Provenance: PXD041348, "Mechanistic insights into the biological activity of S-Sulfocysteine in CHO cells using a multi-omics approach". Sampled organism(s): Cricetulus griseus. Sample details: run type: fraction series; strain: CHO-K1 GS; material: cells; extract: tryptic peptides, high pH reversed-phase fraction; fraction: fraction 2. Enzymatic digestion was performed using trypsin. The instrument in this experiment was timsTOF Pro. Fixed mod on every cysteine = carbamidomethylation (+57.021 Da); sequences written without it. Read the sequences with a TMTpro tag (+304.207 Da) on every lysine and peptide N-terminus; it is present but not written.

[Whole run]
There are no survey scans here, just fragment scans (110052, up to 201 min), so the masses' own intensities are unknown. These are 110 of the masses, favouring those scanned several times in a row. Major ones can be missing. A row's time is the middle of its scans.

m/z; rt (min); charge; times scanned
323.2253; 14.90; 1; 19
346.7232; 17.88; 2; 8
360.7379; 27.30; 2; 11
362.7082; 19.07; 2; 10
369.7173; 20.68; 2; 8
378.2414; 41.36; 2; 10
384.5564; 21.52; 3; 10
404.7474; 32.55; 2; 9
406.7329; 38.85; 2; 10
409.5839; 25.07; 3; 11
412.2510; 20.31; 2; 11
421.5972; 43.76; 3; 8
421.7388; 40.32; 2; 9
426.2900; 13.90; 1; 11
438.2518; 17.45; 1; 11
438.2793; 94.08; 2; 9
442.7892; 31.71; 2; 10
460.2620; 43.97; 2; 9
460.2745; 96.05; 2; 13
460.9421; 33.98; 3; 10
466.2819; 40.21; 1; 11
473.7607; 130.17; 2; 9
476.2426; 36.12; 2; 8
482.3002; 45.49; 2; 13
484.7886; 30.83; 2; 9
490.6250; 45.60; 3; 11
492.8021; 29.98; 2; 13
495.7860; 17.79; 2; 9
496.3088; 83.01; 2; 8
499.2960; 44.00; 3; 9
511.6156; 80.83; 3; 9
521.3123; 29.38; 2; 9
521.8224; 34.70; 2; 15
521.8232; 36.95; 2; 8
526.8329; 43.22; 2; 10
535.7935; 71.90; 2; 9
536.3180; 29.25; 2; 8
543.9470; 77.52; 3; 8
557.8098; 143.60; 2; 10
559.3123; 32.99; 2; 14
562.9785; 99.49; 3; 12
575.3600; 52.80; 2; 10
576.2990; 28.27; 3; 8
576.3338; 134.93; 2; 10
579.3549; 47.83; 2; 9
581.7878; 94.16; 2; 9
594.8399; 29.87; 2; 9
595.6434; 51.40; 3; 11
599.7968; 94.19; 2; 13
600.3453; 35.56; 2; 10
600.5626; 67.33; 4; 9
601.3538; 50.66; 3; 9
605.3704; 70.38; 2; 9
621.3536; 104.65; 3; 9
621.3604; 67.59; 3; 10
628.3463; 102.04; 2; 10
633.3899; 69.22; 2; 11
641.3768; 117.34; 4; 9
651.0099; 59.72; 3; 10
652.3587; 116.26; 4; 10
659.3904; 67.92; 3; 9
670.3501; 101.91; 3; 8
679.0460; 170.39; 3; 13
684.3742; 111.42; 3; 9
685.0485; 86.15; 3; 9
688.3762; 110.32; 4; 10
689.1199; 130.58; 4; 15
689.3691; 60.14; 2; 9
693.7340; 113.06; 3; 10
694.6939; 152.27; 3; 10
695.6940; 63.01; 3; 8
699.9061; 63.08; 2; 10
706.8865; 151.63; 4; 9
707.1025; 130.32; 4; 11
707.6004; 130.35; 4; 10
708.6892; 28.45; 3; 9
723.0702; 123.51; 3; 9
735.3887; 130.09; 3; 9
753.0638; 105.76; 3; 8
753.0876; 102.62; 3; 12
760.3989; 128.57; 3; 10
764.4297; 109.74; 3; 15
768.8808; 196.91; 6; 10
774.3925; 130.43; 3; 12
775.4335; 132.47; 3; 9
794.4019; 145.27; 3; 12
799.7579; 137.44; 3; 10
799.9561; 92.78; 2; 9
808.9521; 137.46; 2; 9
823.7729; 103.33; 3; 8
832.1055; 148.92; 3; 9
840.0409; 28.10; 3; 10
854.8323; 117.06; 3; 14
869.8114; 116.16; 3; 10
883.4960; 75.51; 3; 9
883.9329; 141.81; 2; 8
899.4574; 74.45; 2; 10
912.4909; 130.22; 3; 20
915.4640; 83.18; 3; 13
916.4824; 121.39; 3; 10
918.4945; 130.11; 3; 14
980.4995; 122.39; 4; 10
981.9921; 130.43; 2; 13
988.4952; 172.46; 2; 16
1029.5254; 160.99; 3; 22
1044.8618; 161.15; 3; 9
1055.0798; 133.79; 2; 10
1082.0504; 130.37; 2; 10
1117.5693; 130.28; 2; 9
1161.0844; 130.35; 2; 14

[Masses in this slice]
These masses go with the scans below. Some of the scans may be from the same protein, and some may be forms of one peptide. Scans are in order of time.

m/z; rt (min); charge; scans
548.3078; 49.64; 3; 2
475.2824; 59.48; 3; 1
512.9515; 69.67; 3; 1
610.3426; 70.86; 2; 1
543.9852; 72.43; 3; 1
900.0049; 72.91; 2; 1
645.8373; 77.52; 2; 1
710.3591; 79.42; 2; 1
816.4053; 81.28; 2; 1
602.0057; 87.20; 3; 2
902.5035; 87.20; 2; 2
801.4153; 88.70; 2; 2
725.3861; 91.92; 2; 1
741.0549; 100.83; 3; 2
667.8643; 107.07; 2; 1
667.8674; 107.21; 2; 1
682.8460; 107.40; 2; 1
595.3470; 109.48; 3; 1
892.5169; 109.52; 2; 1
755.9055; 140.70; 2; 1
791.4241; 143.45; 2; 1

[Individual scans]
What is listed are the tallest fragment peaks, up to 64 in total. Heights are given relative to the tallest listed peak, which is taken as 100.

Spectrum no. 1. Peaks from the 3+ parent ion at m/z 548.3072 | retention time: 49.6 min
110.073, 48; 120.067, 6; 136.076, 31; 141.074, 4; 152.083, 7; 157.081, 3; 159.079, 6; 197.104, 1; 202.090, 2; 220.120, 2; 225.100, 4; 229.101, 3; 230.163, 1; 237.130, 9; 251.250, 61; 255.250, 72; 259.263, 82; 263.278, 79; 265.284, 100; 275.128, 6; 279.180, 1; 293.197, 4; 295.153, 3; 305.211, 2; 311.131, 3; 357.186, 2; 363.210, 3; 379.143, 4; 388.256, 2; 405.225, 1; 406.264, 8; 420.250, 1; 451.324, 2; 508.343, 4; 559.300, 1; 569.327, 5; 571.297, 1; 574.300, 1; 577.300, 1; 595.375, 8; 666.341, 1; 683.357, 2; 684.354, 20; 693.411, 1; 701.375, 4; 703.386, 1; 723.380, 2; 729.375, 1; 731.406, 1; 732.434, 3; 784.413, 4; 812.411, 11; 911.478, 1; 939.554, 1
Leading candidate: TYDQVHSGK - 99%
Protein: Acyl-coenzyme A oxidase (Acox1, A0A8C2MAW5)
Assignments: imm(H) = 110.073, imm(Y) = 136.076, b1 = 406.264, y1 = 451.324, y2 = 508.343, b2 = 569.327, y3 = 595.375, b3-H2O = 666.341, b3 = 684.354, y4 = 732.434, a4 = 784.413, b4 = 812.411, b5 = 911.478

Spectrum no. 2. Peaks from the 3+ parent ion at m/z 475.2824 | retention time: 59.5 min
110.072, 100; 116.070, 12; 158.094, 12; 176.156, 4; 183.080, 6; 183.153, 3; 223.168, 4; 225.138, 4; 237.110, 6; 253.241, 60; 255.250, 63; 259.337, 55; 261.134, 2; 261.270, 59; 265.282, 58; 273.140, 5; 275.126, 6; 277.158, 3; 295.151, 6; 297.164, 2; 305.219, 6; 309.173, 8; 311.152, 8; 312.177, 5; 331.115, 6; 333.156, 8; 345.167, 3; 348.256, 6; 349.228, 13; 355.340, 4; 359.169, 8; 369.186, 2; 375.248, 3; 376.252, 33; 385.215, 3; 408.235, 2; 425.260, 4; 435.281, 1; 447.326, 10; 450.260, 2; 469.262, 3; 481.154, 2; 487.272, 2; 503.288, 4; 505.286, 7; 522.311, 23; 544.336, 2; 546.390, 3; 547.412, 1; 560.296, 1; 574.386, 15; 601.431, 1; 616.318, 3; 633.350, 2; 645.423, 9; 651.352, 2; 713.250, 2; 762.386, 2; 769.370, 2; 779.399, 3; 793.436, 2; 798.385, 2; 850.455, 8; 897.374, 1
Leading candidate: AVVAQEPLHR - 99%
Protein: 116 kDa U5 small nuclear ribonucleoprotein component (Eftud2, G3HLL4)
Assignments: imm(H) = 110.072, y1-NH3 = 158.094, y2-NH3 = 295.151, y2 = 312.177, a1 = 348.256, b1 = 376.252, y3-NH3 = 408.235, y3 = 425.260, a2 = 447.326, y4-NH3 = 505.286, y4 = 522.311, a3 = 546.390, b3 = 574.386, y5-H2O = 633.350, b4 = 645.423, y5 = 651.352, y6-NH3 = 762.386, y7 = 850.455

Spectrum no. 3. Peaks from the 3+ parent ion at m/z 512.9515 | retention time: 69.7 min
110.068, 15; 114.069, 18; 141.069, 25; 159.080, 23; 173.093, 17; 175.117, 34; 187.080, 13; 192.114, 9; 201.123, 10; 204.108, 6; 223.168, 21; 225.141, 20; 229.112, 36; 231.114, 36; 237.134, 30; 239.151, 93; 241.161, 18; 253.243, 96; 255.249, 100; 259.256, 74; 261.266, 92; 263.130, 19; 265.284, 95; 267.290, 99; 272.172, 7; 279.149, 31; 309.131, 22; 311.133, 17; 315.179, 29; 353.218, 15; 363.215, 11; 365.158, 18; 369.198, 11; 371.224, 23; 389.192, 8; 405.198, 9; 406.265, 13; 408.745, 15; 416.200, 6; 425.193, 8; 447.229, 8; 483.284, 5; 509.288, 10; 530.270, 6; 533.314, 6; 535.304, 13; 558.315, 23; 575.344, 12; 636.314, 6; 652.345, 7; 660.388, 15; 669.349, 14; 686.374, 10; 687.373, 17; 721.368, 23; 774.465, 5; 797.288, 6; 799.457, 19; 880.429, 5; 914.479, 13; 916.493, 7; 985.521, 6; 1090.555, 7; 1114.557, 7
Leading candidate: TEADLQFRPR - 90%
Protein: 26S proteasome non-ATPase regulatory subunit 3 (LOC100759692, A0A9J7G9V4)
Assignments: y1 = 175.117, y2 = 272.172, b1 = 406.265, y6++ = 408.745, b2 = 535.304, y4-NH3 = 558.315, y4 = 575.344, y5-NH3 = 686.374, b4 = 721.368, y6-NH3 = 799.457, y7-NH3 = 914.479, y8-NH3 = 985.521, y9-NH3 = 1114.557

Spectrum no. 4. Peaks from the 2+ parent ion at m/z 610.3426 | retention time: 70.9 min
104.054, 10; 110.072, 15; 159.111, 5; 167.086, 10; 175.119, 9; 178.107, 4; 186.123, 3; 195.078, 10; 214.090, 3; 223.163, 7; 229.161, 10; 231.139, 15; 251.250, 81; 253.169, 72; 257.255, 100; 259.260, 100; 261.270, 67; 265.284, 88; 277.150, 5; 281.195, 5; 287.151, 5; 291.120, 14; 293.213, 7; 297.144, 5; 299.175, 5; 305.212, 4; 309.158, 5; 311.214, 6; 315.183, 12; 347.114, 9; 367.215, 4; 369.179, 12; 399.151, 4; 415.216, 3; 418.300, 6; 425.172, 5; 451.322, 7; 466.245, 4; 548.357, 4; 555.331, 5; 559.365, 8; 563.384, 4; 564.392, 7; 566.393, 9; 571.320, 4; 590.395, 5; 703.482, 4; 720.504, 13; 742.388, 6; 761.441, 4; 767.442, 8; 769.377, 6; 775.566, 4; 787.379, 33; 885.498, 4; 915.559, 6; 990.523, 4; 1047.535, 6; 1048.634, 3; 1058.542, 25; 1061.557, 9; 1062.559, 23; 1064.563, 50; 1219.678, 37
Leading candidate: unknown

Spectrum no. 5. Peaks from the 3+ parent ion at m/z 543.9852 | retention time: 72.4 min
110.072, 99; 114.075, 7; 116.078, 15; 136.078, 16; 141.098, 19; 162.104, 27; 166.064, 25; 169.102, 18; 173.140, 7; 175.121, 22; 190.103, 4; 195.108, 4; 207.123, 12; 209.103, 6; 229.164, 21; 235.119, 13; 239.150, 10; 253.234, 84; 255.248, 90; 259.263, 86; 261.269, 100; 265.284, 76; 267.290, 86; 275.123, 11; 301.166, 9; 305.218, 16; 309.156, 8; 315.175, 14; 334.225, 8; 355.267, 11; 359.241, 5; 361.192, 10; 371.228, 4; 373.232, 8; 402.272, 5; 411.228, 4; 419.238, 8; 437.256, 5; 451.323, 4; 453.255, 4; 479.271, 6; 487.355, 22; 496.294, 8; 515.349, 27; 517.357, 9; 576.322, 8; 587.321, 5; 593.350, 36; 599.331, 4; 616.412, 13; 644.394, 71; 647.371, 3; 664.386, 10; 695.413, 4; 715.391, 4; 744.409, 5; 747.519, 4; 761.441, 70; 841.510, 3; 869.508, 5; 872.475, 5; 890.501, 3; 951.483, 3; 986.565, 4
Leading candidate: PLEPQPAPHLAR - 99%
Protein: 116 kDa U5 small nuclear ribonucleoprotein component (Eftud2, G3HLL4)
Assignments: imm(H) = 110.072, y1 = 175.121, y3 = 359.241, b1 = 402.272, internal APHL = 419.238, y4-NH3 = 479.271, a2 = 487.355, y4 = 496.294, b2 = 515.349, y5-NH3 = 576.322, y5 = 593.350, b3 = 644.394, y6-NH3 = 647.371, y6 = 664.386, y7-NH3 = 744.409, y7 = 761.441, a5 = 841.510, b5 = 869.508, y8-NH3 = 872.475, y9 = 986.565

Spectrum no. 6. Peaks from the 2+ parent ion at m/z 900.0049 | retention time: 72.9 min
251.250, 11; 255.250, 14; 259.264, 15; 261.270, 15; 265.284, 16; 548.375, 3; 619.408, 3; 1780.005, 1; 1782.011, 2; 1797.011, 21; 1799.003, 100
Leading candidate: VVSTSGTEDAPK - 60%; else something unlisted - 40%
Protein: lysophospholipase (Pnpla6, A0A9J7JI58), if the peptide is right
Assignments: y2 = 548.375, y3 = 619.408, prec = 1799.003

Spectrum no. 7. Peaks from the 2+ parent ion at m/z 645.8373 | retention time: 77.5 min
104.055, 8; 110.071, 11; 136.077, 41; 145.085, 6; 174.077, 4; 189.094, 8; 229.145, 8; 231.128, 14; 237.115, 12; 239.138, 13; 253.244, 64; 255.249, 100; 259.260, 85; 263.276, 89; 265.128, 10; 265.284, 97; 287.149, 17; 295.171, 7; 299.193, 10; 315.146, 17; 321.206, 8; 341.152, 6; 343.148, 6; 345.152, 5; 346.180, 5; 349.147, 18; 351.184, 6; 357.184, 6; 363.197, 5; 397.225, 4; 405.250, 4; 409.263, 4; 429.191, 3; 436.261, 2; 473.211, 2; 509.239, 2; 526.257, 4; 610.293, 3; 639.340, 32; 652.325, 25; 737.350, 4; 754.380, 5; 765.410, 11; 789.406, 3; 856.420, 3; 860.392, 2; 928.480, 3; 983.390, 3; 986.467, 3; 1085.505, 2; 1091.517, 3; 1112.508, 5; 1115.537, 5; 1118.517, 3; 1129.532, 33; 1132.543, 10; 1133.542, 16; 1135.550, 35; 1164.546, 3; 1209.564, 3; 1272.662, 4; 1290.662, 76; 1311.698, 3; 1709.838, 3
Leading candidate: MTDIYSTR - 70%; else something unlisted - 30%
Protein: 26S proteasome non-ATPase regulatory subunit 3 (LOC100759692, A0A9J7G9V4), if the peptide is right
Assignments: imm(M) = 104.055, imm(Y) = 136.077, y3 = 363.197, b1 = 436.261, y4-NH3 = 509.239, y4 = 526.257, y5 = 639.340, b3 = 652.325, y6-NH3 = 737.350, y6 = 754.380, b4 = 765.410, b5 = 928.480, prec = 1290.662

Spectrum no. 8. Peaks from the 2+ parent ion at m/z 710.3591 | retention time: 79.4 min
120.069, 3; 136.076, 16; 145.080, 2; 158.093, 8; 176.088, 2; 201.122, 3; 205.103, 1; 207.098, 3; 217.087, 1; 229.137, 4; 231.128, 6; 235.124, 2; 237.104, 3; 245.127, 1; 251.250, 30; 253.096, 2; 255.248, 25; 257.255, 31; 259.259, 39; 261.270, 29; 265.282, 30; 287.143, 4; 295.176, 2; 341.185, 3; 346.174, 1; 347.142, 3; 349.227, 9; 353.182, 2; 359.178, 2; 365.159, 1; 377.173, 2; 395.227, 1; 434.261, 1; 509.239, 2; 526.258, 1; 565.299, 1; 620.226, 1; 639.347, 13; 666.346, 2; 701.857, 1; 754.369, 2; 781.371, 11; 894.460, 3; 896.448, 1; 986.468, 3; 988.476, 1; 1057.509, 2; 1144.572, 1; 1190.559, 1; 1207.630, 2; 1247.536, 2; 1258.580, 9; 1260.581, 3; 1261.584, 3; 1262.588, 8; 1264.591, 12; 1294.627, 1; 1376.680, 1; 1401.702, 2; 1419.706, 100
Leading candidate: EMTDIYSTR - 90%
Protein: 26S proteasome non-ATPase regulatory subunit 3 (LOC100759692, A0A9J7G9V4)
Assignments: imm(Y) = 136.076, y1-NH3 = 158.093, y3-NH3 = 346.174, b1 = 434.261, y4-NH3 = 509.239, y4 = 526.258, b2 = 565.299, y5 = 639.347, b3 = 666.346, prec-NH3++ = 701.857, y6 = 754.369, b4 = 781.371, b5 = 894.460, y8 = 986.468, b6 = 1057.509, b7 = 1144.572, prec = 1419.706

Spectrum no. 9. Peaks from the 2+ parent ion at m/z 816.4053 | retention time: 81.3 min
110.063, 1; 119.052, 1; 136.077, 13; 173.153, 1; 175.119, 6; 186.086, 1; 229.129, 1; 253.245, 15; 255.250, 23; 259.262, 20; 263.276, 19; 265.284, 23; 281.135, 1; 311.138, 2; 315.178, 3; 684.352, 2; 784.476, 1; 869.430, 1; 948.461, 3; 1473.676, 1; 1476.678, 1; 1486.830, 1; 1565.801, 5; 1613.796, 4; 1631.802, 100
Leading candidate: TYDQGYVYYR - 90%
Protein: protein-lysine 6-oxidase (Loxl1, A0A8C2MFG0)
Assignments: imm(Y) = 136.077, y1 = 175.119, b3 = 684.352, b5 = 869.430, y7 = 948.461, prec = 1631.802

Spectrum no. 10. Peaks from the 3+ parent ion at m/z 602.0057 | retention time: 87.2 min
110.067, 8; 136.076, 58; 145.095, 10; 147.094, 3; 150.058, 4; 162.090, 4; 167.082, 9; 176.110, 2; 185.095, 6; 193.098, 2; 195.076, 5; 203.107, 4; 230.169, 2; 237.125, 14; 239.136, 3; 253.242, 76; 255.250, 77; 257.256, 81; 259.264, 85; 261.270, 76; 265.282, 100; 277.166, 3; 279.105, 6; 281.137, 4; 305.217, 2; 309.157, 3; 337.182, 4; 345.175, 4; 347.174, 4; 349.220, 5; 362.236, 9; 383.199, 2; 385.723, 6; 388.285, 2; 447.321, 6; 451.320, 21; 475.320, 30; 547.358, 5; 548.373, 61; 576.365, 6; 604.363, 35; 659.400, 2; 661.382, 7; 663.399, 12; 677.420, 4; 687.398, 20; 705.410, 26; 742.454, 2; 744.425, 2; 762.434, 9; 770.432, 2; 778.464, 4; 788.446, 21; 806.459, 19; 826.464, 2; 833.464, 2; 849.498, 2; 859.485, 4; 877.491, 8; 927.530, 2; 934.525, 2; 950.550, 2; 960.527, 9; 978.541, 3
Leading candidate: GLETTATYDPK - 99%
Protein: Acyl-coenzyme A oxidase (Acox1, A0A8C2MAW5)
Assignments: imm(Y) = 136.076, whole tag = 305.217, b1 = 362.236, a2 = 447.321, y1 = 451.320, b2 = 475.320, y2 = 548.373, a3 = 576.365, b3 = 604.363, y3 = 663.399, a4 = 677.420, b4-H2O = 687.398, b4 = 705.410, a5 = 778.464, b5-H2O = 788.446, b5 = 806.459, y4 = 826.464, a6 = 849.498, b6-H2O = 859.485, b6 = 877.491, a7 = 950.550, b7-H2O = 960.527, b7 = 978.541

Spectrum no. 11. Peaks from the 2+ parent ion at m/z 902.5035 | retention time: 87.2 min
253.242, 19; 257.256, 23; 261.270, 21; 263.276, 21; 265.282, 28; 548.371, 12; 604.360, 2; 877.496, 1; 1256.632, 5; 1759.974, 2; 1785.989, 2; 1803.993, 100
Same neutral mass as scan 10, at another charge and at about the same time. Shared peaks include scan 10's b3, b6 and y2.
Leading candidate: GLETTATYDPK - 90%
Protein: Acyl-coenzyme A oxidase (Acox1, A0A8C2MAW5)
Assignments: y2 = 548.371, b3 = 604.360, b6 = 877.496, b9 = 1256.632, prec = 1803.993

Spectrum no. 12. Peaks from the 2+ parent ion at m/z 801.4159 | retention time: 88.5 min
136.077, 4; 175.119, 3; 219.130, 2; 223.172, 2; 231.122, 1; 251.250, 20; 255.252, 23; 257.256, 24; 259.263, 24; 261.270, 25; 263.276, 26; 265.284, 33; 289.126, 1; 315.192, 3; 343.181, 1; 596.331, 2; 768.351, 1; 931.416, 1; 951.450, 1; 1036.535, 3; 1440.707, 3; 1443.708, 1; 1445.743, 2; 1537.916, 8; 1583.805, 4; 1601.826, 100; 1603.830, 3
Leading candidate: SDCTYIVLNGR - 90%
Protein: lysophospholipase (Pnpla6, A0A9J7JI58)
Assignments: imm(Y) = 136.077, y1 = 175.119, b4 = 768.351, b5 = 931.416, prec = 1601.826

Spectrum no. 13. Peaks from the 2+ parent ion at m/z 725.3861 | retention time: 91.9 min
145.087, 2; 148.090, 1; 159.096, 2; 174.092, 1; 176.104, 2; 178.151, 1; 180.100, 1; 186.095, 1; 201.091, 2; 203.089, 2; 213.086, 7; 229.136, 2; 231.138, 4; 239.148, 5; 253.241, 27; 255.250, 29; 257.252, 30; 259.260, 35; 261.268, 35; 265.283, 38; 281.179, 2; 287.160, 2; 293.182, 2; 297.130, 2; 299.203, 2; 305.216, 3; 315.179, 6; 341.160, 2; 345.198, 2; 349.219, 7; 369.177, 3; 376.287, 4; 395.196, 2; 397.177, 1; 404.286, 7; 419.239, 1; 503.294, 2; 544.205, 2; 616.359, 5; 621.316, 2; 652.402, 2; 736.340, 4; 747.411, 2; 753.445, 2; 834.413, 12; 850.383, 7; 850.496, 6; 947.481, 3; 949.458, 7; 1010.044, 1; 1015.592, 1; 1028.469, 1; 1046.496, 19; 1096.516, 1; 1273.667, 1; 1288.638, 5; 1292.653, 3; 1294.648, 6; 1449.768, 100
Leading candidate: VPDMAEIQSR - 90%
Protein: lysophospholipase (Pnpla6, A0A9J7JI58)
Assignments: whole tag = 305.216, a1 = 376.287, b1 = 404.286, y4 = 503.294, b3 = 616.359, b4 = 747.411, y7 = 834.413, b6 = 947.481, y8 = 949.458, y9-H2O = 1028.469, y9 = 1046.496, prec = 1449.768

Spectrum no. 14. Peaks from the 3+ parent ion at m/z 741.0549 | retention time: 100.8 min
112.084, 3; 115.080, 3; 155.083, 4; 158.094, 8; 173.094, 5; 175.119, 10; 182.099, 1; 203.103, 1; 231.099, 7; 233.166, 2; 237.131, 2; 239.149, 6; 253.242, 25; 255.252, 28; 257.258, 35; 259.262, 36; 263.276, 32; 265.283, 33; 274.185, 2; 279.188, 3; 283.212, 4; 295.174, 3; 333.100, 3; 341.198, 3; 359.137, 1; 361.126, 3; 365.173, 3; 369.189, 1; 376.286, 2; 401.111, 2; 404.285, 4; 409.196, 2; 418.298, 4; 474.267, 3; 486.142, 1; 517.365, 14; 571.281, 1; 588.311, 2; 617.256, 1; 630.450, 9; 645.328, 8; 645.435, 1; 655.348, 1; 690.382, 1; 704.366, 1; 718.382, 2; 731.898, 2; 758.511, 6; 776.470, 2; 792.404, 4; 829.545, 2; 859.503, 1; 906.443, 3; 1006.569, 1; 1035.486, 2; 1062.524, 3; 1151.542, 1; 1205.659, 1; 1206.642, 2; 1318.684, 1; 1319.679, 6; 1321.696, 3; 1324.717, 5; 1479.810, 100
Leading candidate: VLIQANQDENFGNTTPR - 99%
Protein: Nuclear pore complex protein (Nup107, G3GY25)
Assignments: y1-NH3 = 158.094, y1 = 175.119, a1 = 376.286, b1 = 404.285, y4 = 474.267, b2 = 517.365, y5-NH3 = 571.281, y5 = 588.311, b3 = 630.450, y6 = 645.328, b4 = 758.511, y7 = 792.404, b5 = 829.545, y8 = 906.443, y9 = 1035.486

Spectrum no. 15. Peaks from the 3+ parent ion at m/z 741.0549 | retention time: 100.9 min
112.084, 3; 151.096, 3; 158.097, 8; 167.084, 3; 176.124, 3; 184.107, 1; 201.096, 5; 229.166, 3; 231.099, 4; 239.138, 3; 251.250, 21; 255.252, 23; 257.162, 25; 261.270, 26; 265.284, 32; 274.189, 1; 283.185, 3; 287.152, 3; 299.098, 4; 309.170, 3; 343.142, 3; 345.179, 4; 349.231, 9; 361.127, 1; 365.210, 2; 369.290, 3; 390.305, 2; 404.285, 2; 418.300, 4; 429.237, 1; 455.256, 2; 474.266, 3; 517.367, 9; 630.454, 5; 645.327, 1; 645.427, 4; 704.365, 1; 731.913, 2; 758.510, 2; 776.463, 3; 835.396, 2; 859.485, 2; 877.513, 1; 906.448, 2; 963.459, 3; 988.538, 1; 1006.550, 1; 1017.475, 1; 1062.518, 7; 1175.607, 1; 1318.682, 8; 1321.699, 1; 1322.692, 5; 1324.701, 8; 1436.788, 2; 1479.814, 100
The same precursor as scan 14 and at about the same time. Recurring here: scan 14's b1, b2, b3, b4, y4, y6 and y8.
Leading candidate: VLIQANQDENFGNTTPR - 90%
Protein: Nuclear pore complex protein (Nup107, G3GY25)
Assignments: b1 = 404.285, y4 = 474.266, b2 = 517.367, b3 = 630.454, y6 = 645.327, b4 = 758.510, y8 = 906.448, y9-H2O = 1017.475
Apparently also in the isolation window: IVQMTEAEVR (2+), giving y2 = 274.189, b3 = 645.427, b4 = 776.463, y7 = 835.396, b5 = 877.513, y8 = 963.459, b6 = 1006.550

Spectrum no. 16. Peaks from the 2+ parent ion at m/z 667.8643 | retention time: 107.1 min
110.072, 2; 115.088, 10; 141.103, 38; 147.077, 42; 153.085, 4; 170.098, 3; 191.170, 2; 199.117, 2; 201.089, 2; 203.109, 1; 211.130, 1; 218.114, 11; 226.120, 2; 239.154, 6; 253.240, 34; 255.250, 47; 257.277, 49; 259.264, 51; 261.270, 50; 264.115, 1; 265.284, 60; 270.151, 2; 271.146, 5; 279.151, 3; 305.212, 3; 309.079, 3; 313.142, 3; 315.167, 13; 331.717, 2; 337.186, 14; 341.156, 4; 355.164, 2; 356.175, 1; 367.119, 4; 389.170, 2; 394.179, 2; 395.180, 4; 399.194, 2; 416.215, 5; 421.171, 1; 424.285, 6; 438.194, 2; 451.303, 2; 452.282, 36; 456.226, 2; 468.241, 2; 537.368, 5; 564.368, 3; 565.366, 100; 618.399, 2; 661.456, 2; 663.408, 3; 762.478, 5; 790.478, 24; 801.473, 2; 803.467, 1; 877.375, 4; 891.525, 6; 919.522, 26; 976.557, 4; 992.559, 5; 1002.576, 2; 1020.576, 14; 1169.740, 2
Leading candidate: FLPQETPAQ - 99%
Protein: lysophospholipase (Pnpla6, A0A9J7JI58)
Assignments: y1 = 147.077, y2-NH3 = 201.089, y2 = 218.114, y3 = 315.167, internal PQE = 355.164, y4-NH3 = 399.194, y4 = 416.215, a1 = 424.285, b1 = 452.282, a2 = 537.368, b2 = 565.366, b4 = 790.478, a5 = 891.525, b5 = 919.522, b6 = 1020.576

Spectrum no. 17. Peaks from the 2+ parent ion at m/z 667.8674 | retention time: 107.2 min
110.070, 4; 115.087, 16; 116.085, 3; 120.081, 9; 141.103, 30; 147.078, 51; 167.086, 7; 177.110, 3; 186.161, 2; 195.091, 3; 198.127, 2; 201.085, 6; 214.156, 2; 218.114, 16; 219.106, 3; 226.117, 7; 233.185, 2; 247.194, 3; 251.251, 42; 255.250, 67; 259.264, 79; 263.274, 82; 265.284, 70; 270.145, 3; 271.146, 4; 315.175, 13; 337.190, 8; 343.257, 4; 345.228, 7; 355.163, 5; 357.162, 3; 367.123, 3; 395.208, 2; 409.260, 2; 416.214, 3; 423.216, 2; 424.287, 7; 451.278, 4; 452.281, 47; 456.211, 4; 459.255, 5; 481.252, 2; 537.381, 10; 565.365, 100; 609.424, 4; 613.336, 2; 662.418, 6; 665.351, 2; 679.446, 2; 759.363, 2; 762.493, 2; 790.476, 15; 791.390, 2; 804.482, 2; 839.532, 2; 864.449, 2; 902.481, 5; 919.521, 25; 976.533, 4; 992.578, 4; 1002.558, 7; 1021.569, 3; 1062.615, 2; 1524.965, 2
Same precursor as scan 16 and at about the same time. Shared peaks include scan 16's b1, b2, b4, b5, y1, y2 and y4.
Leading candidate: FLPQETPAQ - 99%
Protein: lysophospholipase (Pnpla6, A0A9J7JI58)
Assignments: imm(F) = 120.081, y1 = 147.078, y2-NH3 = 201.085, y2 = 218.114, internal TPA = 270.145, internal PQE = 355.163, y4 = 416.214, a1 = 424.287, b1 = 452.281, internal PQET = 456.211, b2 = 565.365, b3 = 662.418, b4 = 790.476, b5 = 919.521, b6-H2O = 1002.558

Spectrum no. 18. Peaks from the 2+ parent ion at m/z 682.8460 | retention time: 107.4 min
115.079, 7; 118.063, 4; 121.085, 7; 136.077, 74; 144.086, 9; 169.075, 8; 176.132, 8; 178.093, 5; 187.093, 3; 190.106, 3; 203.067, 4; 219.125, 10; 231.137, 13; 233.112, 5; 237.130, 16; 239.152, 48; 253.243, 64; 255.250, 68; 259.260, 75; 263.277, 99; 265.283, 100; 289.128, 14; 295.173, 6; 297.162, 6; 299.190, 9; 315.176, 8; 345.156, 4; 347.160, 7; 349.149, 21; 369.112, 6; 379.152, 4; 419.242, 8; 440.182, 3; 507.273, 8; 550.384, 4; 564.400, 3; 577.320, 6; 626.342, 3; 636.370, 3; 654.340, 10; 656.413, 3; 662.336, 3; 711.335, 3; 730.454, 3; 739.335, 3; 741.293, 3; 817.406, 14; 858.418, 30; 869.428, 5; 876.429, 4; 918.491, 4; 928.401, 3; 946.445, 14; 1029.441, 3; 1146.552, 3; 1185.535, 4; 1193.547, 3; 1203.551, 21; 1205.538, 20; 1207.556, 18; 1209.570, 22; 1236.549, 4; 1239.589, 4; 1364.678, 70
Leading candidate: SDFYEIMR - 95%
Protein: lysophospholipase (Pnpla6, A0A9J7JI58)
Assignments: imm(Y) = 136.077, y3 = 419.242, b2 = 507.273, a3 = 626.342, b3 = 654.340, b4 = 817.406, y6 = 858.418, b5 = 946.445, prec = 1364.678

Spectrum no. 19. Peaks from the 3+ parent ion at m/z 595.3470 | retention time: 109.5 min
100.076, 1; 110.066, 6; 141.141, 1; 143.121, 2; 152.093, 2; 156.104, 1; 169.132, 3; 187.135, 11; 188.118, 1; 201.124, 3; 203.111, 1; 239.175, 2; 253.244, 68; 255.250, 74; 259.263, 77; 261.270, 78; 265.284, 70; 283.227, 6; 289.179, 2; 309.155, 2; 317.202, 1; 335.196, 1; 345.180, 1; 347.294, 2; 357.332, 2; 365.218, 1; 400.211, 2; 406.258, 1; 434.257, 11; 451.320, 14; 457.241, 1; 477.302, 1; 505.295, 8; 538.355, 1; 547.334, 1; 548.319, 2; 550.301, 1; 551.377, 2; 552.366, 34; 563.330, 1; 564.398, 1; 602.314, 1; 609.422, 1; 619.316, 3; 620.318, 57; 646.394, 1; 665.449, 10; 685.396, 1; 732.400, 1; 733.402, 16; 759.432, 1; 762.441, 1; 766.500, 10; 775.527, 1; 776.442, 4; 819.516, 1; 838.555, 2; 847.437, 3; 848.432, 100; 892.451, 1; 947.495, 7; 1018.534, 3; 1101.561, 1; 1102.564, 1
Leading candidate: EADLDVATITK - 99%
Protein: Nuclear pore complex protein (Nup107, G3GY25)
Assignments: a1 = 406.258, b1 = 434.257, y1 = 451.320, a2 = 477.302, b2 = 505.295, y2 = 552.366, b3-H2O = 602.314, b3 = 620.318, y3 = 665.449, b4 = 733.402, y4 = 766.500, y5-H2O = 819.516, b5 = 848.432, b6 = 947.495, b7 = 1018.534, b8-H2O = 1101.561, b8-H2O iso1 = 1102.564

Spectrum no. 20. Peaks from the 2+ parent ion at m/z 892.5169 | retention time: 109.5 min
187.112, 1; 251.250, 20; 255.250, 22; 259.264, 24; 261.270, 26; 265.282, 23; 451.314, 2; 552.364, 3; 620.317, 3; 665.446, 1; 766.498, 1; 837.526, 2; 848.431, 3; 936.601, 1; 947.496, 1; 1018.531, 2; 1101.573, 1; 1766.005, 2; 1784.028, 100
Same neutral mass as scan 19, in a different charge state and at about the same time. Shared peaks include scan 19's b3, b5, b6, b7, y1, y2, y3 and y4.
Leading candidate: EADLDVATITK - 90%
Protein: Nuclear pore complex protein (Nup107, G3GY25)
Assignments: y1 = 451.314, y2 = 552.364, b3 = 620.317, y3 = 665.446, y4 = 766.498, y5 = 837.526, b5 = 848.431, y6 = 936.601, b6 = 947.496, b7 = 1018.531, b8-H2O = 1101.573, prec = 1784.028

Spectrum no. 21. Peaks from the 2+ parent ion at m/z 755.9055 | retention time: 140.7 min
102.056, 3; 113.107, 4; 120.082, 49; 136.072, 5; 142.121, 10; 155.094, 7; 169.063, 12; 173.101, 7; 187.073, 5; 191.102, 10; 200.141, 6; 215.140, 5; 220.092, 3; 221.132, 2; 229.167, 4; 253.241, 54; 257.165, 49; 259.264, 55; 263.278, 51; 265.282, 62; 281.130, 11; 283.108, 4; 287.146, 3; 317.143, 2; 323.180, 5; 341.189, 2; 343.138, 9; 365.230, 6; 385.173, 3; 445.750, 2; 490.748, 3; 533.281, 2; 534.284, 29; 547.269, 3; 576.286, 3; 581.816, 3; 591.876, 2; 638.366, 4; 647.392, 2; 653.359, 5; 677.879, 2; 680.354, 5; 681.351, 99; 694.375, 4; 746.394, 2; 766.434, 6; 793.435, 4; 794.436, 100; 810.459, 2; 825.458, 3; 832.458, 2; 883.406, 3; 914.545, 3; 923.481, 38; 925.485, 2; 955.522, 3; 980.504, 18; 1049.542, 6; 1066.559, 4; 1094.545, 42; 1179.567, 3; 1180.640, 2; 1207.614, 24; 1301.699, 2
Leading candidate: GGDFLEGNIITA - 99%
Protein: Acyl-coenzyme A oxidase (Acox1, A0A8C2MAW5)
Assignments: imm(E) = 102.056, imm(F) = 120.082, internal EG = 187.073, y2 = 191.102, internal IT = 215.140, b3 = 534.284, a4 = 653.359, b4 = 681.351, b5 = 794.436, b6 = 923.481, b7 = 980.504, b8 = 1094.545, b9 = 1207.614

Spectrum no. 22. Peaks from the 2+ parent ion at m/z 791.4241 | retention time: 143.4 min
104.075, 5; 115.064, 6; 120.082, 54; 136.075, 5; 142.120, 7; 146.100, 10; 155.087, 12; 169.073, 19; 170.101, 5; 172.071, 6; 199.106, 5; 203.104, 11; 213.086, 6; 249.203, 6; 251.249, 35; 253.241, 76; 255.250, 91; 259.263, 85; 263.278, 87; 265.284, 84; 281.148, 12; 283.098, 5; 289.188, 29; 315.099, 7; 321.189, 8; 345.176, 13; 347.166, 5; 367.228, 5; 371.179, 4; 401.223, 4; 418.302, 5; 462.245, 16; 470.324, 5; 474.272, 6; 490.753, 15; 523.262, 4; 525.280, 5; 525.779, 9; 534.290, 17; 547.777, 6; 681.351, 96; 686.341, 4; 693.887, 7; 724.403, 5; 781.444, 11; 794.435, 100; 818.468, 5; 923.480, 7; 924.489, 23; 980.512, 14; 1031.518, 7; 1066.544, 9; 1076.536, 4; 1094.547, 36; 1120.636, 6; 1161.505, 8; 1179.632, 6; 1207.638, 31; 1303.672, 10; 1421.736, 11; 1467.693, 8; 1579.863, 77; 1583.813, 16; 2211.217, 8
Relative to scan 21, the neutral mass is about 71.04 Da heavier. Recurring here: that scan's b3, b4, b5, b6, b7, b8 and b9.
Leading candidate: GGDFLEGNIITAA - 99%
Protein: Acyl-coenzyme A oxidase (Acox1, A0A8C2MAW5)
Assignments: imm(F) = 120.082, b3 = 534.290, b4 = 681.351, b5 = 794.435, b6 = 923.480, b7 = 980.512, a8 = 1066.544, b8-H2O = 1076.536, b8 = 1094.547, a9 = 1179.632, b9 = 1207.638, b10-NH3 = 1303.672, b11 = 1421.736

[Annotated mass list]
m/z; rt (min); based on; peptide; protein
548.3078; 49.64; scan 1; TYDQVHSGK; Acox1
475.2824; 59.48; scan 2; AVVAQEPLHR; Eftud2
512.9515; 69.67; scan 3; TEADLQFRPR; 26S proteasome non-ATPase regulatory subunit 3 (A0A9J7G9V4)
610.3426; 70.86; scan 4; unknown; -
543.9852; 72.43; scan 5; PLEPQPAPHLAR; Eftud2
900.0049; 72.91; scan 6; VVSTSGTEDAPK (uncertain); Pnpla6, if the peptide is right
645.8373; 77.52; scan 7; MTDIYSTR (uncertain); 26S proteasome non-ATPase regulatory subunit 3 (A0A9J7G9V4), if the peptide is right
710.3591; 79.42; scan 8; EMTDIYSTR; 26S proteasome non-ATPase regulatory subunit 3 (A0A9J7G9V4)
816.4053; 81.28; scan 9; TYDQGYVYYR; Loxl1
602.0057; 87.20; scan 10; GLETTATYDPK; Acox1
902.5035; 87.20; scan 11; GLETTATYDPK; Acox1
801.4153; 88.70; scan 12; SDCTYIVLNGR; Pnpla6
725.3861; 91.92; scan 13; VPDMAEIQSR; Pnpla6
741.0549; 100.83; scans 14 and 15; VLIQANQDENFGNTTPR; Nup107
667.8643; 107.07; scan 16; FLPQETPAQ; Pnpla6
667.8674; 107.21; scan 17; FLPQETPAQ; Pnpla6
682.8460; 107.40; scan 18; SDFYEIMR; Pnpla6
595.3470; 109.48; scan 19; EADLDVATITK; Nup107
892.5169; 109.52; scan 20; EADLDVATITK; Nup107
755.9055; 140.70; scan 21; GGDFLEGNIITA; Acox1
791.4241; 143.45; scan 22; GGDFLEGNIITAA; Acox1

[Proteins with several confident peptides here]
- Scans 1, 10, 11, 21 and 22: 4 peptides of Acyl-coenzyme A oxidase (Acox1, A0A8C2MAW5). These scans cover residues 149-159, 438-446 and 571-583 of its 661 residues.
- Scans 2 and 5: 2 peptides of 116 kDa U5 small nuclear ribonucleoprotein component (Eftud2, G3HLL4). These scans cover residues 794-803 and 920-931 of its 972 residues.
- Scans 3 and 8: 2 peptides of 26S proteasome non-ATPase regulatory subunit 3 (LOC100759692, A0A9J7G9V4). These scans cover residues 138-147 and 459-467 of its 531 residues. Scan 7 may belong here too.
- Scans 12, 13, 16, 17 and 18: 4 peptides of lysophospholipase (Pnpla6, A0A9J7JI58). These scans cover residues 595-602, 648-658, 1177-1186 and 1347-1355 of its 1355 residues. Scan 6 may belong here too.
- Scans 14, 15, 19 and 20: 2 peptides of Nuclear pore complex protein (Nup107, G3GY25). These scans cover residues 32-48 and 633-643 of its 931 residues.